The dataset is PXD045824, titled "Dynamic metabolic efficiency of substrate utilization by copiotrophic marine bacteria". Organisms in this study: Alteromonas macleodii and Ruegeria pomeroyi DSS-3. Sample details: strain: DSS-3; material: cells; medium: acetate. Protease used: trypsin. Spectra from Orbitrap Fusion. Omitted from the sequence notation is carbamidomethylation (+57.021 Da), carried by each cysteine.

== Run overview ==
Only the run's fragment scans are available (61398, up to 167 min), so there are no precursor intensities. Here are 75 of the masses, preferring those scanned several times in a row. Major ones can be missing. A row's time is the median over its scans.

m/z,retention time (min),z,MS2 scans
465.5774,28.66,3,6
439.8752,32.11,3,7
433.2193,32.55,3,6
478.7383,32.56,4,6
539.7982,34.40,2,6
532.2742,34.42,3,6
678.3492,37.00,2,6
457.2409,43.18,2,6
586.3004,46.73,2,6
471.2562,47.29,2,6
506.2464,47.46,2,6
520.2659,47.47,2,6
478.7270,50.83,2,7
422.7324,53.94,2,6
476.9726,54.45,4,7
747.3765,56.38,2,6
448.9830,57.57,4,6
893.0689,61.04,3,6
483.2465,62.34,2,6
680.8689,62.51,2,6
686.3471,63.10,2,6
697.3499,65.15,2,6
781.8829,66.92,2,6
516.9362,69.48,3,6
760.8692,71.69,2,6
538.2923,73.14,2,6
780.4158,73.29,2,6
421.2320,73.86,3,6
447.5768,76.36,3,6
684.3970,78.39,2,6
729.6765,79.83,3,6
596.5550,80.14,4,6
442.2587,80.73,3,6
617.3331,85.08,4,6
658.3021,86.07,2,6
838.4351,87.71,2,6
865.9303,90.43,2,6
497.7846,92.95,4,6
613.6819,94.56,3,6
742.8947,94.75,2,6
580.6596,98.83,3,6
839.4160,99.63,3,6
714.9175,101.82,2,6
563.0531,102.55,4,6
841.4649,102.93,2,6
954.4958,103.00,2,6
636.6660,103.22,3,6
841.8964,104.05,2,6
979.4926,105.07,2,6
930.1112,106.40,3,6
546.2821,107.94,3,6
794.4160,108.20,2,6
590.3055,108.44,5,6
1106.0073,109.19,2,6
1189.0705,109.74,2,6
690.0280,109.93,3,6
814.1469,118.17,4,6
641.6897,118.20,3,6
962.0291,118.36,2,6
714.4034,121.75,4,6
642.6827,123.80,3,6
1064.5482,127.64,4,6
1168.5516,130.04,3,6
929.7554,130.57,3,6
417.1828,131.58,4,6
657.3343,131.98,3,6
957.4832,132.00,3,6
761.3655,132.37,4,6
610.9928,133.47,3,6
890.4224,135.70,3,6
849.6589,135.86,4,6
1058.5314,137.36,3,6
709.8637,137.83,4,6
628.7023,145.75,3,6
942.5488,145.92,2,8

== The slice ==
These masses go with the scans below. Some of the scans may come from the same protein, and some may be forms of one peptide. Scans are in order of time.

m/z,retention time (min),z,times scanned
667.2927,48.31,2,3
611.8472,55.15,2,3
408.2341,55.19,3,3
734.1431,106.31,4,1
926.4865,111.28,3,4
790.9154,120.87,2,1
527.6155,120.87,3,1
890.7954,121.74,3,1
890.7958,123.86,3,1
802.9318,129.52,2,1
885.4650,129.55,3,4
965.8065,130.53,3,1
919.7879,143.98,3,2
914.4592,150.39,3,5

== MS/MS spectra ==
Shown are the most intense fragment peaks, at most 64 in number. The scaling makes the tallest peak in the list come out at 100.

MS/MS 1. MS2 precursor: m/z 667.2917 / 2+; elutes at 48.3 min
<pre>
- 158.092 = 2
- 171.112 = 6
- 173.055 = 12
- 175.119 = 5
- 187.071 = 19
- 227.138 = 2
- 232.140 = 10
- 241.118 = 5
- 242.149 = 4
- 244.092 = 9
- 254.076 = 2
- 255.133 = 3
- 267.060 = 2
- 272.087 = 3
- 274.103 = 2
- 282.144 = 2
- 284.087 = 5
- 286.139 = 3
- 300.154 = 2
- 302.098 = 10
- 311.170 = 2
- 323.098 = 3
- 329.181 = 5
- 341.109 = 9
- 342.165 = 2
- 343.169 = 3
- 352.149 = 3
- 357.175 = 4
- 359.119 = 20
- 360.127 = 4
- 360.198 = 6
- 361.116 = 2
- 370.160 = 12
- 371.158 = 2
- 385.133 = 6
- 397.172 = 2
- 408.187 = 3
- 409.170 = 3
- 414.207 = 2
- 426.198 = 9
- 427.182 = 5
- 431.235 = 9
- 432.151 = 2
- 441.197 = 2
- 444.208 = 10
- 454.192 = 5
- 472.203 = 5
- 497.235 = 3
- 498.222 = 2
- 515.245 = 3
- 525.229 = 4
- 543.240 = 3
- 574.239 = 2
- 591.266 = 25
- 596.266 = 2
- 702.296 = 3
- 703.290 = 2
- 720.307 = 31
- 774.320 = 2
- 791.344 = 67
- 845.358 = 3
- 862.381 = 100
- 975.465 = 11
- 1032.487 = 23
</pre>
Interpreted peaks:
mz,ion
175.119,y1 +R
232.140,y2 +G
360.198,y3 +Q
431.235,y4 +A
591.266,y5 +C
720.307,y6 +E
791.344,y7 +A
862.381,y8 +A
975.465,y9 +L
1032.487,y10 +G
173.055,b2 +DG
302.098,b3 +E
359.119,b4 +G
472.203,b5 +L
543.240,b6 +A
158.092,y1-17
343.169,y3-17
414.207,y4-17
574.239,y5-17
702.296,y6-18
774.320,y7-17
845.358,y8-17
284.087,b3-18
341.109,b4-18
454.192,b5-18
525.229,b6-18
596.266,b7-18
274.103,a3
444.208,a5
515.245,a6
171.112,GL internal
187.071,GE internal
242.149,GLA internal
244.092,GEG internal
282.144,EGL-18 internal
300.154,EGL internal
357.175,GEGL internal
361.116,AEC internal
432.151,AAEC internal
Leading candidate: DGEGLAAECAQGR
Match probability: 99%

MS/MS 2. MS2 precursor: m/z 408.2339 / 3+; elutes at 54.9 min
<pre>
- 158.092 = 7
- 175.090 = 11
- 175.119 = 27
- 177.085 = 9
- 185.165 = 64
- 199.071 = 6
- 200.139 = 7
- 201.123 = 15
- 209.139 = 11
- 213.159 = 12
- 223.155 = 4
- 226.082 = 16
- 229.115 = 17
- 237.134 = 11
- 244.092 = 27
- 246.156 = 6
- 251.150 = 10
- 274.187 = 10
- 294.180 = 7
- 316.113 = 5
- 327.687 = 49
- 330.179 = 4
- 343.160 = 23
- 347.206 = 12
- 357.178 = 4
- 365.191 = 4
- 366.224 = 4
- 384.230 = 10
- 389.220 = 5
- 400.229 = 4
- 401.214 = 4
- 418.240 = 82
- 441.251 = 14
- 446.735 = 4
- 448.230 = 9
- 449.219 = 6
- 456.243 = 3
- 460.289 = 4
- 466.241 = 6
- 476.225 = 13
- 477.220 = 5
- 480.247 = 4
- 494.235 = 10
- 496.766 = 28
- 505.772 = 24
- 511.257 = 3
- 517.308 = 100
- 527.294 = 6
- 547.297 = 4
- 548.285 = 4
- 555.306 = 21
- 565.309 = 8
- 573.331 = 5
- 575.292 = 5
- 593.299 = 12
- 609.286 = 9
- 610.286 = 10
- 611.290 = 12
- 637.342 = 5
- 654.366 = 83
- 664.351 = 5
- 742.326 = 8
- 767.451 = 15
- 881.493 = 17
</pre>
Interpreted peaks:
mz,ion
175.119,y1 +R
246.156,y2 +A
347.206,y3 +T
418.240,y4 +A
517.308,y5 +V
654.366,y6 +H
327.687,y6^2+
767.451,y7 +L
384.230,y7^2+
881.493,y8 +N
441.251,y8^2+
505.772,y9^2+ +E
555.306,y10^2+ +V
213.159,b2 +IV
456.243,b4 +EN
158.092,y1-17
330.179,y3-17
400.229,y4-18
401.214,y4-17
637.342,y6-17
496.766,y9-18^2+
185.165,a2
209.139,HV-28 internal
223.155,LH-28 internal
226.082,EN-18 internal
237.134,HV internal
244.092,EN internal
251.150,LH internal
343.160,VEN internal
357.178,ENL internal
365.191,NLH internal
494.235,ENLH internal
Leading candidate: IVENLHVATAR
Match probability: 99%

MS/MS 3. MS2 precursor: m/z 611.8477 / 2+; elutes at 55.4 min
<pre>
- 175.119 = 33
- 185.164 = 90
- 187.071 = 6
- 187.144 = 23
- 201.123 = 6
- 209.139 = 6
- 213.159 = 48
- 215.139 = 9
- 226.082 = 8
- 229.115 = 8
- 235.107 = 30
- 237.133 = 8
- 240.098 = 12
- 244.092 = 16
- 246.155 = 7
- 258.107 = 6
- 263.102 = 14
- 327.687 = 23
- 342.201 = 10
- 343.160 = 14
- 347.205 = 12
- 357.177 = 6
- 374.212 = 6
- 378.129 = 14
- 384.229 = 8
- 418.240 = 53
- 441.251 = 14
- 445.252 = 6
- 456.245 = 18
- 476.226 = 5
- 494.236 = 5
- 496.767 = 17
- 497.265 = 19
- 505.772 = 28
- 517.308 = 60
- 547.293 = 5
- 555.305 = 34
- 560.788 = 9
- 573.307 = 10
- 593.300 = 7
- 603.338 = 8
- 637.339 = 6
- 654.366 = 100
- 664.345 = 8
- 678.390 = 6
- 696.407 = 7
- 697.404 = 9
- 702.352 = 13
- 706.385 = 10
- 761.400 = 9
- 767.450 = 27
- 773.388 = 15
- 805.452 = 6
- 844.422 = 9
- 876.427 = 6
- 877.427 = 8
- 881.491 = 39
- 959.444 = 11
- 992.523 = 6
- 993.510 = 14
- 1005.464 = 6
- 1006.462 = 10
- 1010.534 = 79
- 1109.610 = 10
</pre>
The same neutral mass as scan 2, at another charge and at about the same time. Recurring here: scan 2's y6, y6^2+, y7, y7^2+, y8, y8^2+, y9^2+ and y10^2+.
Interpreted peaks:
mz,ion
175.119,y1 +R
246.155,y2 +A
347.205,y3 +T
418.240,y4 +A
517.308,y5 +V
654.366,y6 +H
327.687,y6^2+
767.450,y7 +L
384.229,y7^2+
881.491,y8 +N
441.251,y8^2+
1010.534,y9 +E
505.772,y9^2+
1109.610,y10 +V
555.305,y10^2+
213.159,b2 +IV
342.201,b3 +E
456.245,b4 +N
706.385,b6 +LH
805.452,b7 +V
637.339,y6-17
992.523,y9-18
993.510,y9-17
496.767,y9-18^2+
185.164,a2
678.390,a6
603.338,prec-17^2+
209.139,HV-28 internal
226.082,EN-18 internal
237.133,HV internal
244.092,EN internal
343.160,VEN internal
357.177,ENL internal
494.236,ENLH internal
497.265,y9-18^2+ isotope
Leading candidate: IVENLHVATAR
Match probability: 99%

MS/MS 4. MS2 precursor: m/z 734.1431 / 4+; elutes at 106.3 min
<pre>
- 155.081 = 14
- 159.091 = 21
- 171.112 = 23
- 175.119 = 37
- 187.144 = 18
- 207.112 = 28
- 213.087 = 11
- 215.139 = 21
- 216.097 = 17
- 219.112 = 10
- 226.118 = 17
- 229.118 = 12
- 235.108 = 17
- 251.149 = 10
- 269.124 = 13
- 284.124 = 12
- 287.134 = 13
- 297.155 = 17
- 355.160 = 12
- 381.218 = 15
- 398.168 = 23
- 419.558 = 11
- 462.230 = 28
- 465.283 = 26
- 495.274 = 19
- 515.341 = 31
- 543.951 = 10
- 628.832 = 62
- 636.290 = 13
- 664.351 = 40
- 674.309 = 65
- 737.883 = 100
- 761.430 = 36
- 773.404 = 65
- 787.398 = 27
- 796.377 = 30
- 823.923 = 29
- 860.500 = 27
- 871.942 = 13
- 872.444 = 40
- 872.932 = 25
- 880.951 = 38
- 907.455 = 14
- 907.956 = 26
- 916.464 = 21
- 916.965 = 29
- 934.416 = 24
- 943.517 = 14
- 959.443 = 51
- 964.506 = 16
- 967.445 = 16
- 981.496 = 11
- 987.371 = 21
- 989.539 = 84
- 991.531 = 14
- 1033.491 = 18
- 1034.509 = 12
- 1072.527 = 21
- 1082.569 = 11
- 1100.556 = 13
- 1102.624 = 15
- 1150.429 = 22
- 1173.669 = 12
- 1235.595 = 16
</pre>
Interpreted peaks:
mz,ion
175.119,y1 +R
515.341,y4 +LAR
628.832,y11^2+
419.558,y11^3+
664.351,y12^2+ +A
737.883,y13^2+ +F
773.404,y14^2+ +A
823.923,y15^2+ +T
880.951,y16^2+ +N
916.464,y17^2+ +A
215.139,b2 +TL
465.283,b4 +IH
761.430,b7 +PAQ
381.218,b7^2+
860.500,b8 +V
989.539,b9 +E
495.274,b9^2+
1102.624,b10 +I
1173.669,b11 +A
871.942,y16-18^2+
907.455,y17-18^2+
907.956,y17-17^2+
187.144,a2
216.097,NT internal
219.112,AF internal
229.118,VE internal
251.149,IH internal
269.124,ANT-18 internal
287.134,ANT internal
297.155,PAQ internal
916.965,y17^2+ isotope
Leading candidate: TLIHPAQVEIANTAFAPSEAEIDLARR
Match probability: 99%

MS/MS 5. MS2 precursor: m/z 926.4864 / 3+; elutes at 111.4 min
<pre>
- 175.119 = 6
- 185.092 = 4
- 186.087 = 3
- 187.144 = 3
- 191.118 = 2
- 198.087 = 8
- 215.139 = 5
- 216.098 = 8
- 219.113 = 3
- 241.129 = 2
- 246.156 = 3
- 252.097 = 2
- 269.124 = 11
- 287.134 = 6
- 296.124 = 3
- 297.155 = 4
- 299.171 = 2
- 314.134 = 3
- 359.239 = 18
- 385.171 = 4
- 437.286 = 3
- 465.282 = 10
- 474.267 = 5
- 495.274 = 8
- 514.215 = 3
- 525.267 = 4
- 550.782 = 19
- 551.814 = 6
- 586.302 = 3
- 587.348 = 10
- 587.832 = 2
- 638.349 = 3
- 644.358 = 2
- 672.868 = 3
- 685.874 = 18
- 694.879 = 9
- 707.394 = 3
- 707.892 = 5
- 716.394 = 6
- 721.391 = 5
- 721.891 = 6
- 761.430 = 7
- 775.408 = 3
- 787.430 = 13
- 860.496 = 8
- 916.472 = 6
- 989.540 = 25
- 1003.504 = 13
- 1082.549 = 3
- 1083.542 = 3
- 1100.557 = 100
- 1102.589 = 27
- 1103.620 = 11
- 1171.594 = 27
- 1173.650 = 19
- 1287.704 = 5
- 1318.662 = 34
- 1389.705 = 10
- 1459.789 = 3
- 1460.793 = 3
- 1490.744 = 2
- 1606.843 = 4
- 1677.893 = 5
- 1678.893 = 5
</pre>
Against scan 4, this peptide measures about 156.11 Da lighter. Recurring here: that scan's b2, b4, b7, b8, b9, b9^2+ and y1. Moved by the same mass, divided by the ion's charge: scan 4's y4 to 359.239 (y3 here), y11^2+ to 550.782 (y10^2+ here), y12^2+ to 586.302 (y11^2+ here).
Interpreted peaks:
mz,ion
175.119,y1 +R
246.156,y2 +A
359.239,y3 +L
474.267,y4 +D
587.348,y5 +I
716.394,y6 +E
787.430,y7 +A
916.472,y8 +E
1003.504,y9 +S
1100.557,y10 +P
550.782,y10^2+
1171.594,y11 +A
586.302,y11^2+
1318.662,y12 +F
1389.705,y13 +A
1490.744,y14 +T
215.139,b2 +TL
465.282,b4 +IH
761.430,b7 +PAQ
860.496,b8 +V
989.540,b9 +E
495.274,b9^2+
551.814,b10^2+ +I
1287.704,b12 +AN
644.358,b12^2+
694.879,b13^2+ +T
1459.789,b14 +A
1606.843,b15 +F
1677.893,b16 +A
1082.549,y10-18
685.874,b13-18^2+
721.391,b14-18^2+
721.891,b14-17^2+
187.144,a2
437.286,a4
185.092,PS internal
186.087,AN internal
191.118,AF-28 internal
198.087,NT-18 internal
216.098,NT internal
219.113,AF internal
269.124,ANT-18 internal
287.134,ANT internal
296.124,PSE-18 internal
297.155,PAQ internal
299.171,AQV internal
314.134,PSE internal
385.171,APSE internal
514.215,PSEAE internal
525.267,PAQVE internal
638.349,PAQVEI internal
1083.542,y10-18 isotope
1460.793,b14 isotope
1678.893,b16 isotope
Leading candidate: TLIHPAQVEIANTAFAPSEAEIDLAR
Match probability: 99%

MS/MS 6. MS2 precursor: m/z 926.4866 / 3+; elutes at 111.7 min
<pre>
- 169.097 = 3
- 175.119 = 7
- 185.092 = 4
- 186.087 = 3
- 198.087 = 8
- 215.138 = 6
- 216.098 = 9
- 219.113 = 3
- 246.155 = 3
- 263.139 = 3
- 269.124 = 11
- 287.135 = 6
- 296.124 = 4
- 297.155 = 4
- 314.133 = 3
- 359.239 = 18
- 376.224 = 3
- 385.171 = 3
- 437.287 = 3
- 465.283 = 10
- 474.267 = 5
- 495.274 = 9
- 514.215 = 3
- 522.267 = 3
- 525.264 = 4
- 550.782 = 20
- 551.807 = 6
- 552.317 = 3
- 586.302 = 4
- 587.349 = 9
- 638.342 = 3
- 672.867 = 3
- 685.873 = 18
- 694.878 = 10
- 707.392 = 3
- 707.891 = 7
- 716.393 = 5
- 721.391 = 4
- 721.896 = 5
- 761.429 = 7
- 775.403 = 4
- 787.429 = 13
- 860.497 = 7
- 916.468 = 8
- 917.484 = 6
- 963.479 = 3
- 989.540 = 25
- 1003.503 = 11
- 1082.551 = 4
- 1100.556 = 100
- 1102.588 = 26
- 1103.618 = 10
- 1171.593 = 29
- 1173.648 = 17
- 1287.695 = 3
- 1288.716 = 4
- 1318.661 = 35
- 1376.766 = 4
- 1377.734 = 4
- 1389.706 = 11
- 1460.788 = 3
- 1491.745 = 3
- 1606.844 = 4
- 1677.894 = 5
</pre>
Same precursor as scan 5 and at about the same time. The peaks in common include scan 5's y8, y9, y10, y10^2+, y11, y11^2+, y12 and y13.
Interpreted peaks:
mz,ion
175.119,y1 +R
246.155,y2 +A
359.239,y3 +L
474.267,y4 +D
587.349,y5 +I
716.393,y6 +E
787.429,y7 +A
916.468,y8 +E
1003.503,y9 +S
1100.556,y10 +P
550.782,y10^2+
1171.593,y11 +A
586.302,y11^2+
1318.661,y12 +F
1389.706,y13 +A
215.138,b2 +TL
465.283,b4 +IH
761.429,b7 +PAQ
860.497,b8 +V
989.540,b9 +E
495.274,b9^2+
1287.695,b12 +IAN
694.878,b13^2+ +T
1606.844,b15 +AF
1677.894,b16 +A
1082.551,y10-18
685.873,b13-18^2+
721.391,b14-18^2+
437.287,a4
169.097,PA internal
185.092,PS internal
186.087,AN internal
198.087,NT-18 internal
216.098,NT internal
219.113,AF internal
269.124,ANT-18 internal
287.135,ANT internal
296.124,PSE-18 internal
297.155,PAQ internal
314.133,PSE internal
385.171,APSE internal
514.215,PSEAE internal
525.264,PAQVE internal
721.896,b14-18^2+ isotope
Leading candidate: TLIHPAQVEIANTAFAPSEAEIDLAR
Match probability: 99%

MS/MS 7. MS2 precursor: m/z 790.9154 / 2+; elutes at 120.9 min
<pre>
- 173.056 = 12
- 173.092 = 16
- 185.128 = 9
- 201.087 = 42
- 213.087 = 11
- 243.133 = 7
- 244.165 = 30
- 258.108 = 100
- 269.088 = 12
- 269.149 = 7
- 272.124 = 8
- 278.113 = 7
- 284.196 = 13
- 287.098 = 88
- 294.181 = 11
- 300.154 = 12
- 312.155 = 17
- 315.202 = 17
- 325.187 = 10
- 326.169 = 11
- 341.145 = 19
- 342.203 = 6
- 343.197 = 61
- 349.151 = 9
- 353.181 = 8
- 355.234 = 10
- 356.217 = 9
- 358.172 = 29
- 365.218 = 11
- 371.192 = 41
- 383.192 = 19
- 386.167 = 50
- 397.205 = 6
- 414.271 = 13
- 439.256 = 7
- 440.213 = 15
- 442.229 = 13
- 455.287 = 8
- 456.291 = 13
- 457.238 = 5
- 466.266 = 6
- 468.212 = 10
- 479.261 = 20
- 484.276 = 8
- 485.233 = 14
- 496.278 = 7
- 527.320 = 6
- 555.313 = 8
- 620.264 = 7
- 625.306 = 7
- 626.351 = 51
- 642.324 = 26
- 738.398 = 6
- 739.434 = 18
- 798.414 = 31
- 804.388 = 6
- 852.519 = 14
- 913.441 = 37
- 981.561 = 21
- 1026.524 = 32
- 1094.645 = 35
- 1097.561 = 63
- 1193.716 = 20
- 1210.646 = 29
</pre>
Interpreted peaks:
mz,ion
294.181,y2 +FK
365.218,y3 +A
479.261,y4 +N
642.324,y5 +Y
798.414,y7 +GV
913.441,y8 +D
1026.524,y9 +I
1097.561,y10 +A
1210.646,y11 +I
201.087,b2 +AE
258.108,b3 +G
371.192,b4 +L
484.276,b5 +I
555.313,b6 +A
353.181,b4-18
466.266,b5-18
173.092,a2
343.197,a4
527.320,a6
272.124,DGV internal
284.196,GLI internal
300.154,EGL internal
349.151,YNA internal
355.234,GLIA internal
Leading candidate: AEGLIAIDGVYNAFK
Match probability: 99%
Probably mixed in: DGNVVIELLPDVAPK/2 at m/z 789.94, with b2 173.056, y2 244.165, b3 287.098, y3 315.202, b4 386.167, y4 414.271, b5 485.233, y6 626.351, y7 739.434, y8 852.519, y9 981.561, y10 1094.645, y11 1193.716

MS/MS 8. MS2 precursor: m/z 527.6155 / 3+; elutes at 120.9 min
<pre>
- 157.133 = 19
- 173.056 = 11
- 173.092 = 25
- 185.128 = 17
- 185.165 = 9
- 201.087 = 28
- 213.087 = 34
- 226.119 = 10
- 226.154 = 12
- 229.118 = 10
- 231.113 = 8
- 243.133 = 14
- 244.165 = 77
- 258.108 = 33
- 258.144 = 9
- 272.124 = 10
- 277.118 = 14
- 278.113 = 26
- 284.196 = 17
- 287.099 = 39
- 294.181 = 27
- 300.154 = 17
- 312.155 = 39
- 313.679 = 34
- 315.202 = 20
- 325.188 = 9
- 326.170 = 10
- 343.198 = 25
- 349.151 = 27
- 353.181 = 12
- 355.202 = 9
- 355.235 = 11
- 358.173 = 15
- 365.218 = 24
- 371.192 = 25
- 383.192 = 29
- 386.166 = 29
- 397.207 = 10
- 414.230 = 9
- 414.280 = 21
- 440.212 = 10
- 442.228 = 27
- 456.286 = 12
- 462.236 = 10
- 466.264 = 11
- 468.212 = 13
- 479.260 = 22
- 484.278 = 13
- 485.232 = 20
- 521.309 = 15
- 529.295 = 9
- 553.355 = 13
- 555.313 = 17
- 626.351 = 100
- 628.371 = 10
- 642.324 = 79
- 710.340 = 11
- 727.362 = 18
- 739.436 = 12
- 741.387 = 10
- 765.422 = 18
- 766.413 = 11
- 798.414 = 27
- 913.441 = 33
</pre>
The same neutral mass as scan 7, in a different charge state and at about the same time. The peaks in common include that scan's b5, b6, y2, y3, y4, y5, y7 and y8.
Interpreted peaks:
mz,ion
294.181,y2 +FK
365.218,y3 +A
479.260,y4 +N
642.324,y5 +Y
741.387,y6 +V
798.414,y7 +G
913.441,y8 +D
201.087,b2 +AE
258.108,b3 +G
371.192,b4 +L
484.278,b5 +I
555.313,b6 +A
462.236,y4-17
353.181,b4-18
466.264,b5-18
173.092,a2
343.198,a4
272.124,DGV internal
284.196,GLI internal
300.154,EGL internal
349.151,YNA internal
355.235,GLIA internal
Leading candidate: AEGLIAIDGVYNAFK
Match probability: 99%
Probably mixed in: DGNVVIELLPDVAPK/3 at m/z 526.96, with b2 173.056, y2 244.165, b3 287.099, y3 315.202, b4 386.166, b5 485.232, y5 529.295, y6 626.351, b7 727.362, y7 739.436

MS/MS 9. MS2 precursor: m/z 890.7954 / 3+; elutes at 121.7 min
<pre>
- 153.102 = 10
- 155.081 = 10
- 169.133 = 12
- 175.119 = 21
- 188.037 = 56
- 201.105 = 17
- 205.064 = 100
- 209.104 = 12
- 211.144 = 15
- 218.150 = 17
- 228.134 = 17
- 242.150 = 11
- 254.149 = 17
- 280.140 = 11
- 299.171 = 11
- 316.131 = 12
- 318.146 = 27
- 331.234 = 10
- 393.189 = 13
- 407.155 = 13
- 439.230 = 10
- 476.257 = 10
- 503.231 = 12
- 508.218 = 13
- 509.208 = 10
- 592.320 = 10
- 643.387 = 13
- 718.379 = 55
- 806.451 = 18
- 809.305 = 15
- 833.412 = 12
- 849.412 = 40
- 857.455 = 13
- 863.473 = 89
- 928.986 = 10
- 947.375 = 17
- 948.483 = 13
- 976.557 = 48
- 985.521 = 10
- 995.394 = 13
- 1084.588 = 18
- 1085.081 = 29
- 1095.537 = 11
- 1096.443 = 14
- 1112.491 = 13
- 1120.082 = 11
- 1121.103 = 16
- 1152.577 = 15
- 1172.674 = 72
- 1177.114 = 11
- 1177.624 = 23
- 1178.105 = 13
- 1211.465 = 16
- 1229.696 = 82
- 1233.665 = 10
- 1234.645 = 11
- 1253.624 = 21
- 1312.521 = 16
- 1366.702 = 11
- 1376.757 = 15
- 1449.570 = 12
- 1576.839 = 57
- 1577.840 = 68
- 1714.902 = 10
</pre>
Interpreted peaks:
mz,ion
218.150,y2 +AK
331.234,y3 +L
718.379,y7
849.412,y8 +M
948.483,y9 +V
1095.537,y10 +F
1152.577,y11 +G
1253.624,y12 +T
1366.702,y13 +L
1576.839,y15 +PL
857.455,y16^2+ +H
1084.588,y21^2+
1120.082,y22^2+ +A
1177.114,y23^2+ +N
1233.665,y24^2+ +L
205.064,b2 +GM(ox)
318.146,b3 +L
503.231,b5 +NA
254.149,b3-64
439.230,b5-64
280.140,AAH internal
299.171,LNA internal
1085.081,y21^2+ isotope
1177.624,y23^2+ isotope
1577.840,y15 isotope
Leading candidate: GM(ox)LNAAQIAAHPLLTGFVMGTNDLAK
Match probability: 99%

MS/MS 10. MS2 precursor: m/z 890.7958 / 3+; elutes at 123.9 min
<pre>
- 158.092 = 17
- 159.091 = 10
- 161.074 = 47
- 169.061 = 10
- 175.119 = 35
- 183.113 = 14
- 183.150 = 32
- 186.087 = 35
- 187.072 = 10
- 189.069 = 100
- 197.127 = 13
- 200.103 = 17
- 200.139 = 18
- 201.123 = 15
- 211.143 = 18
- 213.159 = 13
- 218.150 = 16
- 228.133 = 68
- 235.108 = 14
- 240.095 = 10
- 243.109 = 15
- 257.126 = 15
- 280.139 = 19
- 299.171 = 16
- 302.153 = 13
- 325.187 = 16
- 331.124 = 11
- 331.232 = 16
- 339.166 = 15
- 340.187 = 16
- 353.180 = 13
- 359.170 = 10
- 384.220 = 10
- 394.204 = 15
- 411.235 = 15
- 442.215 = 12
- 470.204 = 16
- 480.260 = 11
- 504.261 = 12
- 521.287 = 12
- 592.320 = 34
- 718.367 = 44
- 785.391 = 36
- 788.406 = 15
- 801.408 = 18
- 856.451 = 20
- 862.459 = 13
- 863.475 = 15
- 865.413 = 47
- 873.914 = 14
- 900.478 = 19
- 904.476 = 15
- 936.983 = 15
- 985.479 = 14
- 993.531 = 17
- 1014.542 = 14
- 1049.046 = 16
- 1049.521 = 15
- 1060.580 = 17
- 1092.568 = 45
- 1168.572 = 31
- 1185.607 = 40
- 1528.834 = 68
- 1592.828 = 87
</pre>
The same precursor as scan 9, but 2 min later. A modification may sit on another residue here, which would move the fragments between the two sites. Shared peaks include scan 9's y2, y3 and y7.
Interpreted peaks:
mz,ion
218.150,y2 +AK
331.232,y3 +L
718.367,y7
865.413,y8 +M(ox)
1168.572,y11 +GFV
1592.828,y15
1092.568,y21^2+
189.069,b2 +GM
302.153,b3 +L
200.139,y2-18
201.123,y2-17
801.408,y8-64
900.478,y9-64
1528.834,y15-64
788.406,y15-17^2+
856.451,y16-18^2+
1060.580,y21-64^2+
470.204,b5-17
161.074,a2
257.126,NAA internal
280.139,AAH internal
299.171,LNA internal
331.124,TND internal
Leading candidate: GMLNAAQIAAHPLLTGFVM(ox)GTNDLAK
Match probability: 90%

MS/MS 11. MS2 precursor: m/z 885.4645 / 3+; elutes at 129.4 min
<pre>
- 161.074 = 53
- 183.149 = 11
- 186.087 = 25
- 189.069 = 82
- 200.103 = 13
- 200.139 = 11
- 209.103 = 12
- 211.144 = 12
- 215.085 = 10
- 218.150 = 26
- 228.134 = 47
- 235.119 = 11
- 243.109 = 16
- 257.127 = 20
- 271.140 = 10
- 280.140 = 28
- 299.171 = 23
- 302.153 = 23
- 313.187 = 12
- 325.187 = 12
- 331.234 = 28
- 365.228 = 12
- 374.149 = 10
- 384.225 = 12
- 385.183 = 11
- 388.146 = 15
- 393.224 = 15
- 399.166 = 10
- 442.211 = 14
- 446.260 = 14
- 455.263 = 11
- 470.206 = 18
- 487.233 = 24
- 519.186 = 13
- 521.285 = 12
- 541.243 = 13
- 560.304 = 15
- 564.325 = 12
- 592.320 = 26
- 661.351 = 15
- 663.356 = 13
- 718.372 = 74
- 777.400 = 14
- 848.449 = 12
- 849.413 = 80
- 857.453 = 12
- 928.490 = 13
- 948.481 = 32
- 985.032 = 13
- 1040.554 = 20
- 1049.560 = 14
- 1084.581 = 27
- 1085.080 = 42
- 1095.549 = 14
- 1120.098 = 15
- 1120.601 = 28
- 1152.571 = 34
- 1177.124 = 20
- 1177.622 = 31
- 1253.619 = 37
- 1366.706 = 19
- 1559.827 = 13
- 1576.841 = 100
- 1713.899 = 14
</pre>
Relative to scan 9, this peptide measures about 15.99 Da lighter. Recurring here: that scan's y11, y12, y13, y15, y16^2+, y21^2+, y22^2+ and y23^2+. Shifted by that mass: scan 9's b2 to 189.069, b3 to 302.153, b5 to 487.233.
Interpreted peaks:
mz,ion
218.150,y2 +AK
331.234,y3 +L
446.260,y4 +D
560.304,y5 +N
661.351,y6 +T
718.372,y7 +G
849.413,y8 +M
948.481,y9 +V
1095.549,y10 +F
1152.571,y11 +G
1253.619,y12 +T
1366.706,y13 +L
1576.841,y15 +PL
1713.899,y16 +H
857.453,y16^2+
928.490,y18^2+ +AA
985.032,y19^2+ +I
1084.581,y21^2+ +AQ
1120.098,y22^2+ +A
1177.124,y23^2+ +N
189.069,b2 +GM
302.153,b3 +L
487.233,b5 +NA
1559.827,b16
200.139,y2-18
848.449,y16-18^2+
1040.554,y20-17^2+
399.166,b4-17
470.206,b5-17
541.243,b6-17
161.074,a2
183.149,PL-28 internal
186.087,NA internal
200.103,AQ internal
209.103,AH internal
211.144,PL internal
228.134,LN internal
235.119,HP internal
271.140,AAQ internal
280.140,AAH internal
299.171,LNA internal
313.187,AQI internal
384.225,AAQI internal
385.183,NAAQ internal
388.146,GTND internal
393.224,IAAH internal
1085.080,y21^2+ isotope
1120.601,y22^2+ isotope
1177.622,y23^2+ isotope
Leading candidate: GMLNAAQIAAHPLLTGFVMGTNDLAK
Match probability: 99%

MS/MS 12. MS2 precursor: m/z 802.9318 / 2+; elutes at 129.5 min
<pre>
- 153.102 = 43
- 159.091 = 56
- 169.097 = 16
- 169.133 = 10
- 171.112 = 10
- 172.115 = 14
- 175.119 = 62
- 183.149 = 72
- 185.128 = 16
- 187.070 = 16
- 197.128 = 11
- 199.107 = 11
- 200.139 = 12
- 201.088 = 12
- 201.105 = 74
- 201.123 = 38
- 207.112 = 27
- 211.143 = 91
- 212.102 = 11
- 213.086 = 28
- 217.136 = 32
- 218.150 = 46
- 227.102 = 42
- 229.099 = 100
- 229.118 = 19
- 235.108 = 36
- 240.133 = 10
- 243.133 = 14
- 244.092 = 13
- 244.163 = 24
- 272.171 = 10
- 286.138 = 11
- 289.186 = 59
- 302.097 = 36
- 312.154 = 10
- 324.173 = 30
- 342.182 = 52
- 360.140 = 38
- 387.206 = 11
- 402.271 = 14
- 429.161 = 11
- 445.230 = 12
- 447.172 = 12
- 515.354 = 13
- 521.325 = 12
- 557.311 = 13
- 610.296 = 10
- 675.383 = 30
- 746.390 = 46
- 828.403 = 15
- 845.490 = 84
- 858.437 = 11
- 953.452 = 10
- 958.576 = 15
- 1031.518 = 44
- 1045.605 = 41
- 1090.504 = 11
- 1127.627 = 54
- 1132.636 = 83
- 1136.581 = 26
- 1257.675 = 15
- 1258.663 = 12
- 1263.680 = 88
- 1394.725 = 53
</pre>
Interpreted peaks:
mz,ion
218.150,y2 +AK
289.186,y3 +A
402.271,y4 +L
515.354,y5 +L
675.383,y6 +C
845.490,y8 +GL
958.576,y9 +L
1045.605,y10 +S
1132.636,y11 +S
1263.680,y12 +M
1394.725,y13 +M
746.390,y14^2+ +P
211.143,b2 +LP
342.182,b3 +M
1090.504,b10
200.139,y2-18
201.123,y2-17
324.173,b3-18
183.149,a2
171.112,LG internal
185.128,LA internal
201.105,PM-28 internal
229.099,PM internal
360.140,PMM internal
387.206,LCL internal
447.172,PMMS internal
Leading candidate: LPMMSSLGLCLLAAK
Match probability: 99%

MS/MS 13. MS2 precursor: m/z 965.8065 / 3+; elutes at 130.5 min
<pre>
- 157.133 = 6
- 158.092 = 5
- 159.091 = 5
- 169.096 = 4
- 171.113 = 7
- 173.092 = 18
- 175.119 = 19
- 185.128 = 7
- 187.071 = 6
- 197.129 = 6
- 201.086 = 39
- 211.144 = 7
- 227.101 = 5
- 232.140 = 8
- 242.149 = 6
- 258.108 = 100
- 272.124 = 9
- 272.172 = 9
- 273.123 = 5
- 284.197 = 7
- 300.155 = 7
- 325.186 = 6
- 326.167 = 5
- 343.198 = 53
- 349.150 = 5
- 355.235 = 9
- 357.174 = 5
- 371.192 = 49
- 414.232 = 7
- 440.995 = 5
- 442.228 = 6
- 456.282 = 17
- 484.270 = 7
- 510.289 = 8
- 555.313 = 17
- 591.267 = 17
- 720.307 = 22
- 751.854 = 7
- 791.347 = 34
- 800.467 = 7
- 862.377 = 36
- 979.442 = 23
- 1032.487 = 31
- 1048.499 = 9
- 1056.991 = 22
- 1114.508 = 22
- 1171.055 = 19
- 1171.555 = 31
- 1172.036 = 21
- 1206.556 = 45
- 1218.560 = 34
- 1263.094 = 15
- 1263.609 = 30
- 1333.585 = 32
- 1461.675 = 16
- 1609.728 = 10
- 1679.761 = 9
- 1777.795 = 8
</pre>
Against scan 8, this peptide measures about 1314.57 Da heavier. The peaks in common include scan 8's b2, b3, b4, b5 and b6. Moved by the same mass: scan 8's y3 to 1679.761 (y16 here).
Interpreted peaks:
mz,ion
175.119,y1 +R
232.140,y2 +G
591.267,y5 +CAQ
720.307,y6 +E
791.347,y7 +A
862.377,y8 +A
1032.487,y10 +GL
1218.560,y12 +GE
1333.585,y13 +D
1461.675,y14 +K
1679.761,y16 +AF
1056.991,y20^2+
1114.508,y21^2+ +D
1171.055,y22^2+ +I
1206.556,y23^2+ +A
1263.094,y24^2+ +I
201.086,b2 +AE
258.108,b3 +G
371.192,b4 +L
484.270,b5 +I
555.313,b6 +A
158.092,y1-17
173.092,a2
343.198,a4
456.282,a5
157.133,IA-28 internal
171.113,GL internal
185.128,IA internal
187.071,EG internal
242.149,GLA internal
272.124,DGV internal
284.197,GLI internal
300.155,EGL internal
349.150,YNA internal
355.235,GLIA internal
357.174,AIDG internal
1171.555,y22^2+ isotope
Leading candidate: AEGLIAIDGVYNAFKDGEGLAAECAQGR
Match probability: 99%

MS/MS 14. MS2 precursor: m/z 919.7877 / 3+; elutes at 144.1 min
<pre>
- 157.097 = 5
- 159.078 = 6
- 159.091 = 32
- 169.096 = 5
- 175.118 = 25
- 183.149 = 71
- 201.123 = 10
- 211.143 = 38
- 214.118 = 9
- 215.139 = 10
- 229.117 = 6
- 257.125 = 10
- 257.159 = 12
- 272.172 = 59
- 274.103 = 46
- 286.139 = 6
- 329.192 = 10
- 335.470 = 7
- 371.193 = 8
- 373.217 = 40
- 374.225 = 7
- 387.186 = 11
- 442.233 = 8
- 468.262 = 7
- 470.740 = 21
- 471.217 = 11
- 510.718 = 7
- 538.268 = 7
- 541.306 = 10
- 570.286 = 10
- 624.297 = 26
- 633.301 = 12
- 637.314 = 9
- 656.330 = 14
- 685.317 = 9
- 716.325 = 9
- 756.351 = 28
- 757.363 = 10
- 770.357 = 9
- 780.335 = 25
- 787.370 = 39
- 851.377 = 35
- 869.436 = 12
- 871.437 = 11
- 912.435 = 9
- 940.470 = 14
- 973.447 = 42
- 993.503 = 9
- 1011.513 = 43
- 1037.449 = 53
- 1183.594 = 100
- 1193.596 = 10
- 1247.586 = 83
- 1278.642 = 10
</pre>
Interpreted peaks:
mz,ion
175.118,y1 +R
272.172,y2 +P
373.217,y3 +T
633.301,y5 +ME
780.335,y6 +M(ox)
851.377,y7 +A
1037.449,y8 +W
1247.586,y10 +PI
624.297,y10^2+
157.097,b2 +VG
214.118,b3 +G
471.217,b6 +AAD
570.286,b7 +V
685.317,b8 +D
756.351,b9 +A
869.436,b10 +L
940.470,b11 +A
1011.513,b12 +A
787.370,y7-64
973.447,y8-64
510.718,y8-17^2+
1183.594,y10-64
993.503,b12-18
159.078,TG internal
183.149,LP-28 internal
201.123,DL-28 internal
211.143,LP internal
215.139,IT internal
229.117,DL internal
257.125,GGAA internal
274.103,TGD internal
286.139,ADV internal
371.193,DALA internal
387.186,ITGD internal
468.262,PIWA internal
159.091,imm. W
Leading candidate: VGGAADVDALAAITGDLPIWAM(ox)METPR
Match probability: 90%
Other candidates: VGGAADVDALAAITGDLPIWAMM(ox)ETPR (5%)
Too few site-determining ions to place the modification firmly.

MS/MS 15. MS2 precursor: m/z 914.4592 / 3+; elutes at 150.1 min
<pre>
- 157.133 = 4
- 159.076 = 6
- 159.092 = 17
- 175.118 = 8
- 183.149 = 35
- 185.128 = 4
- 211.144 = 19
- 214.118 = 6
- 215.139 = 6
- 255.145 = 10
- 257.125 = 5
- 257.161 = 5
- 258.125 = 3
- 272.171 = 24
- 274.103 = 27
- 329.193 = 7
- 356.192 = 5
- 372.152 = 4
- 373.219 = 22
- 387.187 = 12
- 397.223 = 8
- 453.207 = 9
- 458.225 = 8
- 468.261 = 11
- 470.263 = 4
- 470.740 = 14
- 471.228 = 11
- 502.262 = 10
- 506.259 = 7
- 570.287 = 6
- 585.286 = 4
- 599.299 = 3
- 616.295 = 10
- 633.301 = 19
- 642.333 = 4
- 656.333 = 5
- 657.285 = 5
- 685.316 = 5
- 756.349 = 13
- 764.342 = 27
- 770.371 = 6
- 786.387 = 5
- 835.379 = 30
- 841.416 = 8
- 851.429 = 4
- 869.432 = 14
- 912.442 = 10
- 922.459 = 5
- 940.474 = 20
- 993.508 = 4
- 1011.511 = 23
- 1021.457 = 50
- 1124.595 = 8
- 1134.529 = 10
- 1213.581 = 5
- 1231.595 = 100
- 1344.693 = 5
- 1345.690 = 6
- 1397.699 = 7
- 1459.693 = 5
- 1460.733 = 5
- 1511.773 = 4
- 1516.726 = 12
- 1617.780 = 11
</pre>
Against scan 14, this peptide measures about 15.99 Da lighter. Recurring here: that scan's b9, b10, b11, b12, y1, y2, y3 and y5. Moved by the same mass, divided by the ion's charge: scan 14's y6 to 764.342, y7 to 835.379, y8 to 1021.457, y10 to 1231.595, y10^2+ to 616.295.
Interpreted peaks:
mz,ion
175.118,y1 +R
272.171,y2 +P
373.219,y3 +T
502.262,y4 +E
633.301,y5 +M
764.342,y6 +M
835.379,y7 +A
1021.457,y8 +W
1134.529,y9 +I
1231.595,y10 +P
616.295,y10^2+
1344.693,y11 +L
1459.693,y12 +D
1516.726,y13 +G
1617.780,y14 +T
993.508,y18^2+
214.118,b3 +VGG
356.192,b5 +AA
570.287,b7 +DV
685.316,b8 +D
756.349,b9 +A
869.432,b10 +L
940.474,b11 +A
1011.511,b12 +A
1124.595,b13 +I
1397.699,b16 +TGD
255.145,y2-17
1213.581,y10-18
453.207,b6-18
851.429,b10-18
922.459,b11-18
157.133,AL-28 internal
159.076,TG internal
183.149,LP-28 internal
185.128,AL internal
211.144,LP internal
215.139,IT internal
257.125,GGAA internal
258.125,WA internal
274.103,TGD internal
387.187,ITGD internal
397.223,PIW internal
468.261,PIWA internal
599.299,PIWAM internal
159.092,imm. W
1345.690,y11 isotope
Leading candidate: VGGAADVDALAAITGDLPIWAMMETPR
Match probability: 99%

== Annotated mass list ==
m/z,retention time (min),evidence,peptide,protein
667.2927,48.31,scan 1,DGEGLAAECAQGR,citE
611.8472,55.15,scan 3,IVENLHVATAR,citE
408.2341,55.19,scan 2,IVENLHVATAR,citE
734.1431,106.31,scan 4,TLIHPAQVEIANTAFAPSEAEIDLARR,citE
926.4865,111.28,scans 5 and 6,TLIHPAQVEIANTAFAPSEAEIDLAR,citE
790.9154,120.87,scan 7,AEGLIAIDGVYNAFK,citE
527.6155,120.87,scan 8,AEGLIAIDGVYNAFK,citE
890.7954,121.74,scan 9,GM(ox)LNAAQIAAHPLLTGFVMGTNDLAK,citE
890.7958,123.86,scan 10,GMLNAAQIAAHPLLTGFVM(ox)GTNDLAK,citE
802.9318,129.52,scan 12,LPMMSSLGLCLLAAK,citE
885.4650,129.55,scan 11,GMLNAAQIAAHPLLTGFVMGTNDLAK,citE
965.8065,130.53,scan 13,AEGLIAIDGVYNAFKDGEGLAAECAQGR,citE
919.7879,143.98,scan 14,VGGAADVDALAAITGDLPIWAM(ox)METPR (site uncertain),citE
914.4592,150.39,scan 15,VGGAADVDALAAITGDLPIWAMMETPR,citE

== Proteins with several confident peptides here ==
- Scans 1, 2, 3, 4, 5, 6, 7, 8, 9, 10, 11, 12, 13, 14 and 15: 9 peptides of Citrate lyase, beta subunit (citE, Q5LXD8). These scans cover residues 99-151, 162-204, 212-238 and 260-270 of its 285 residues.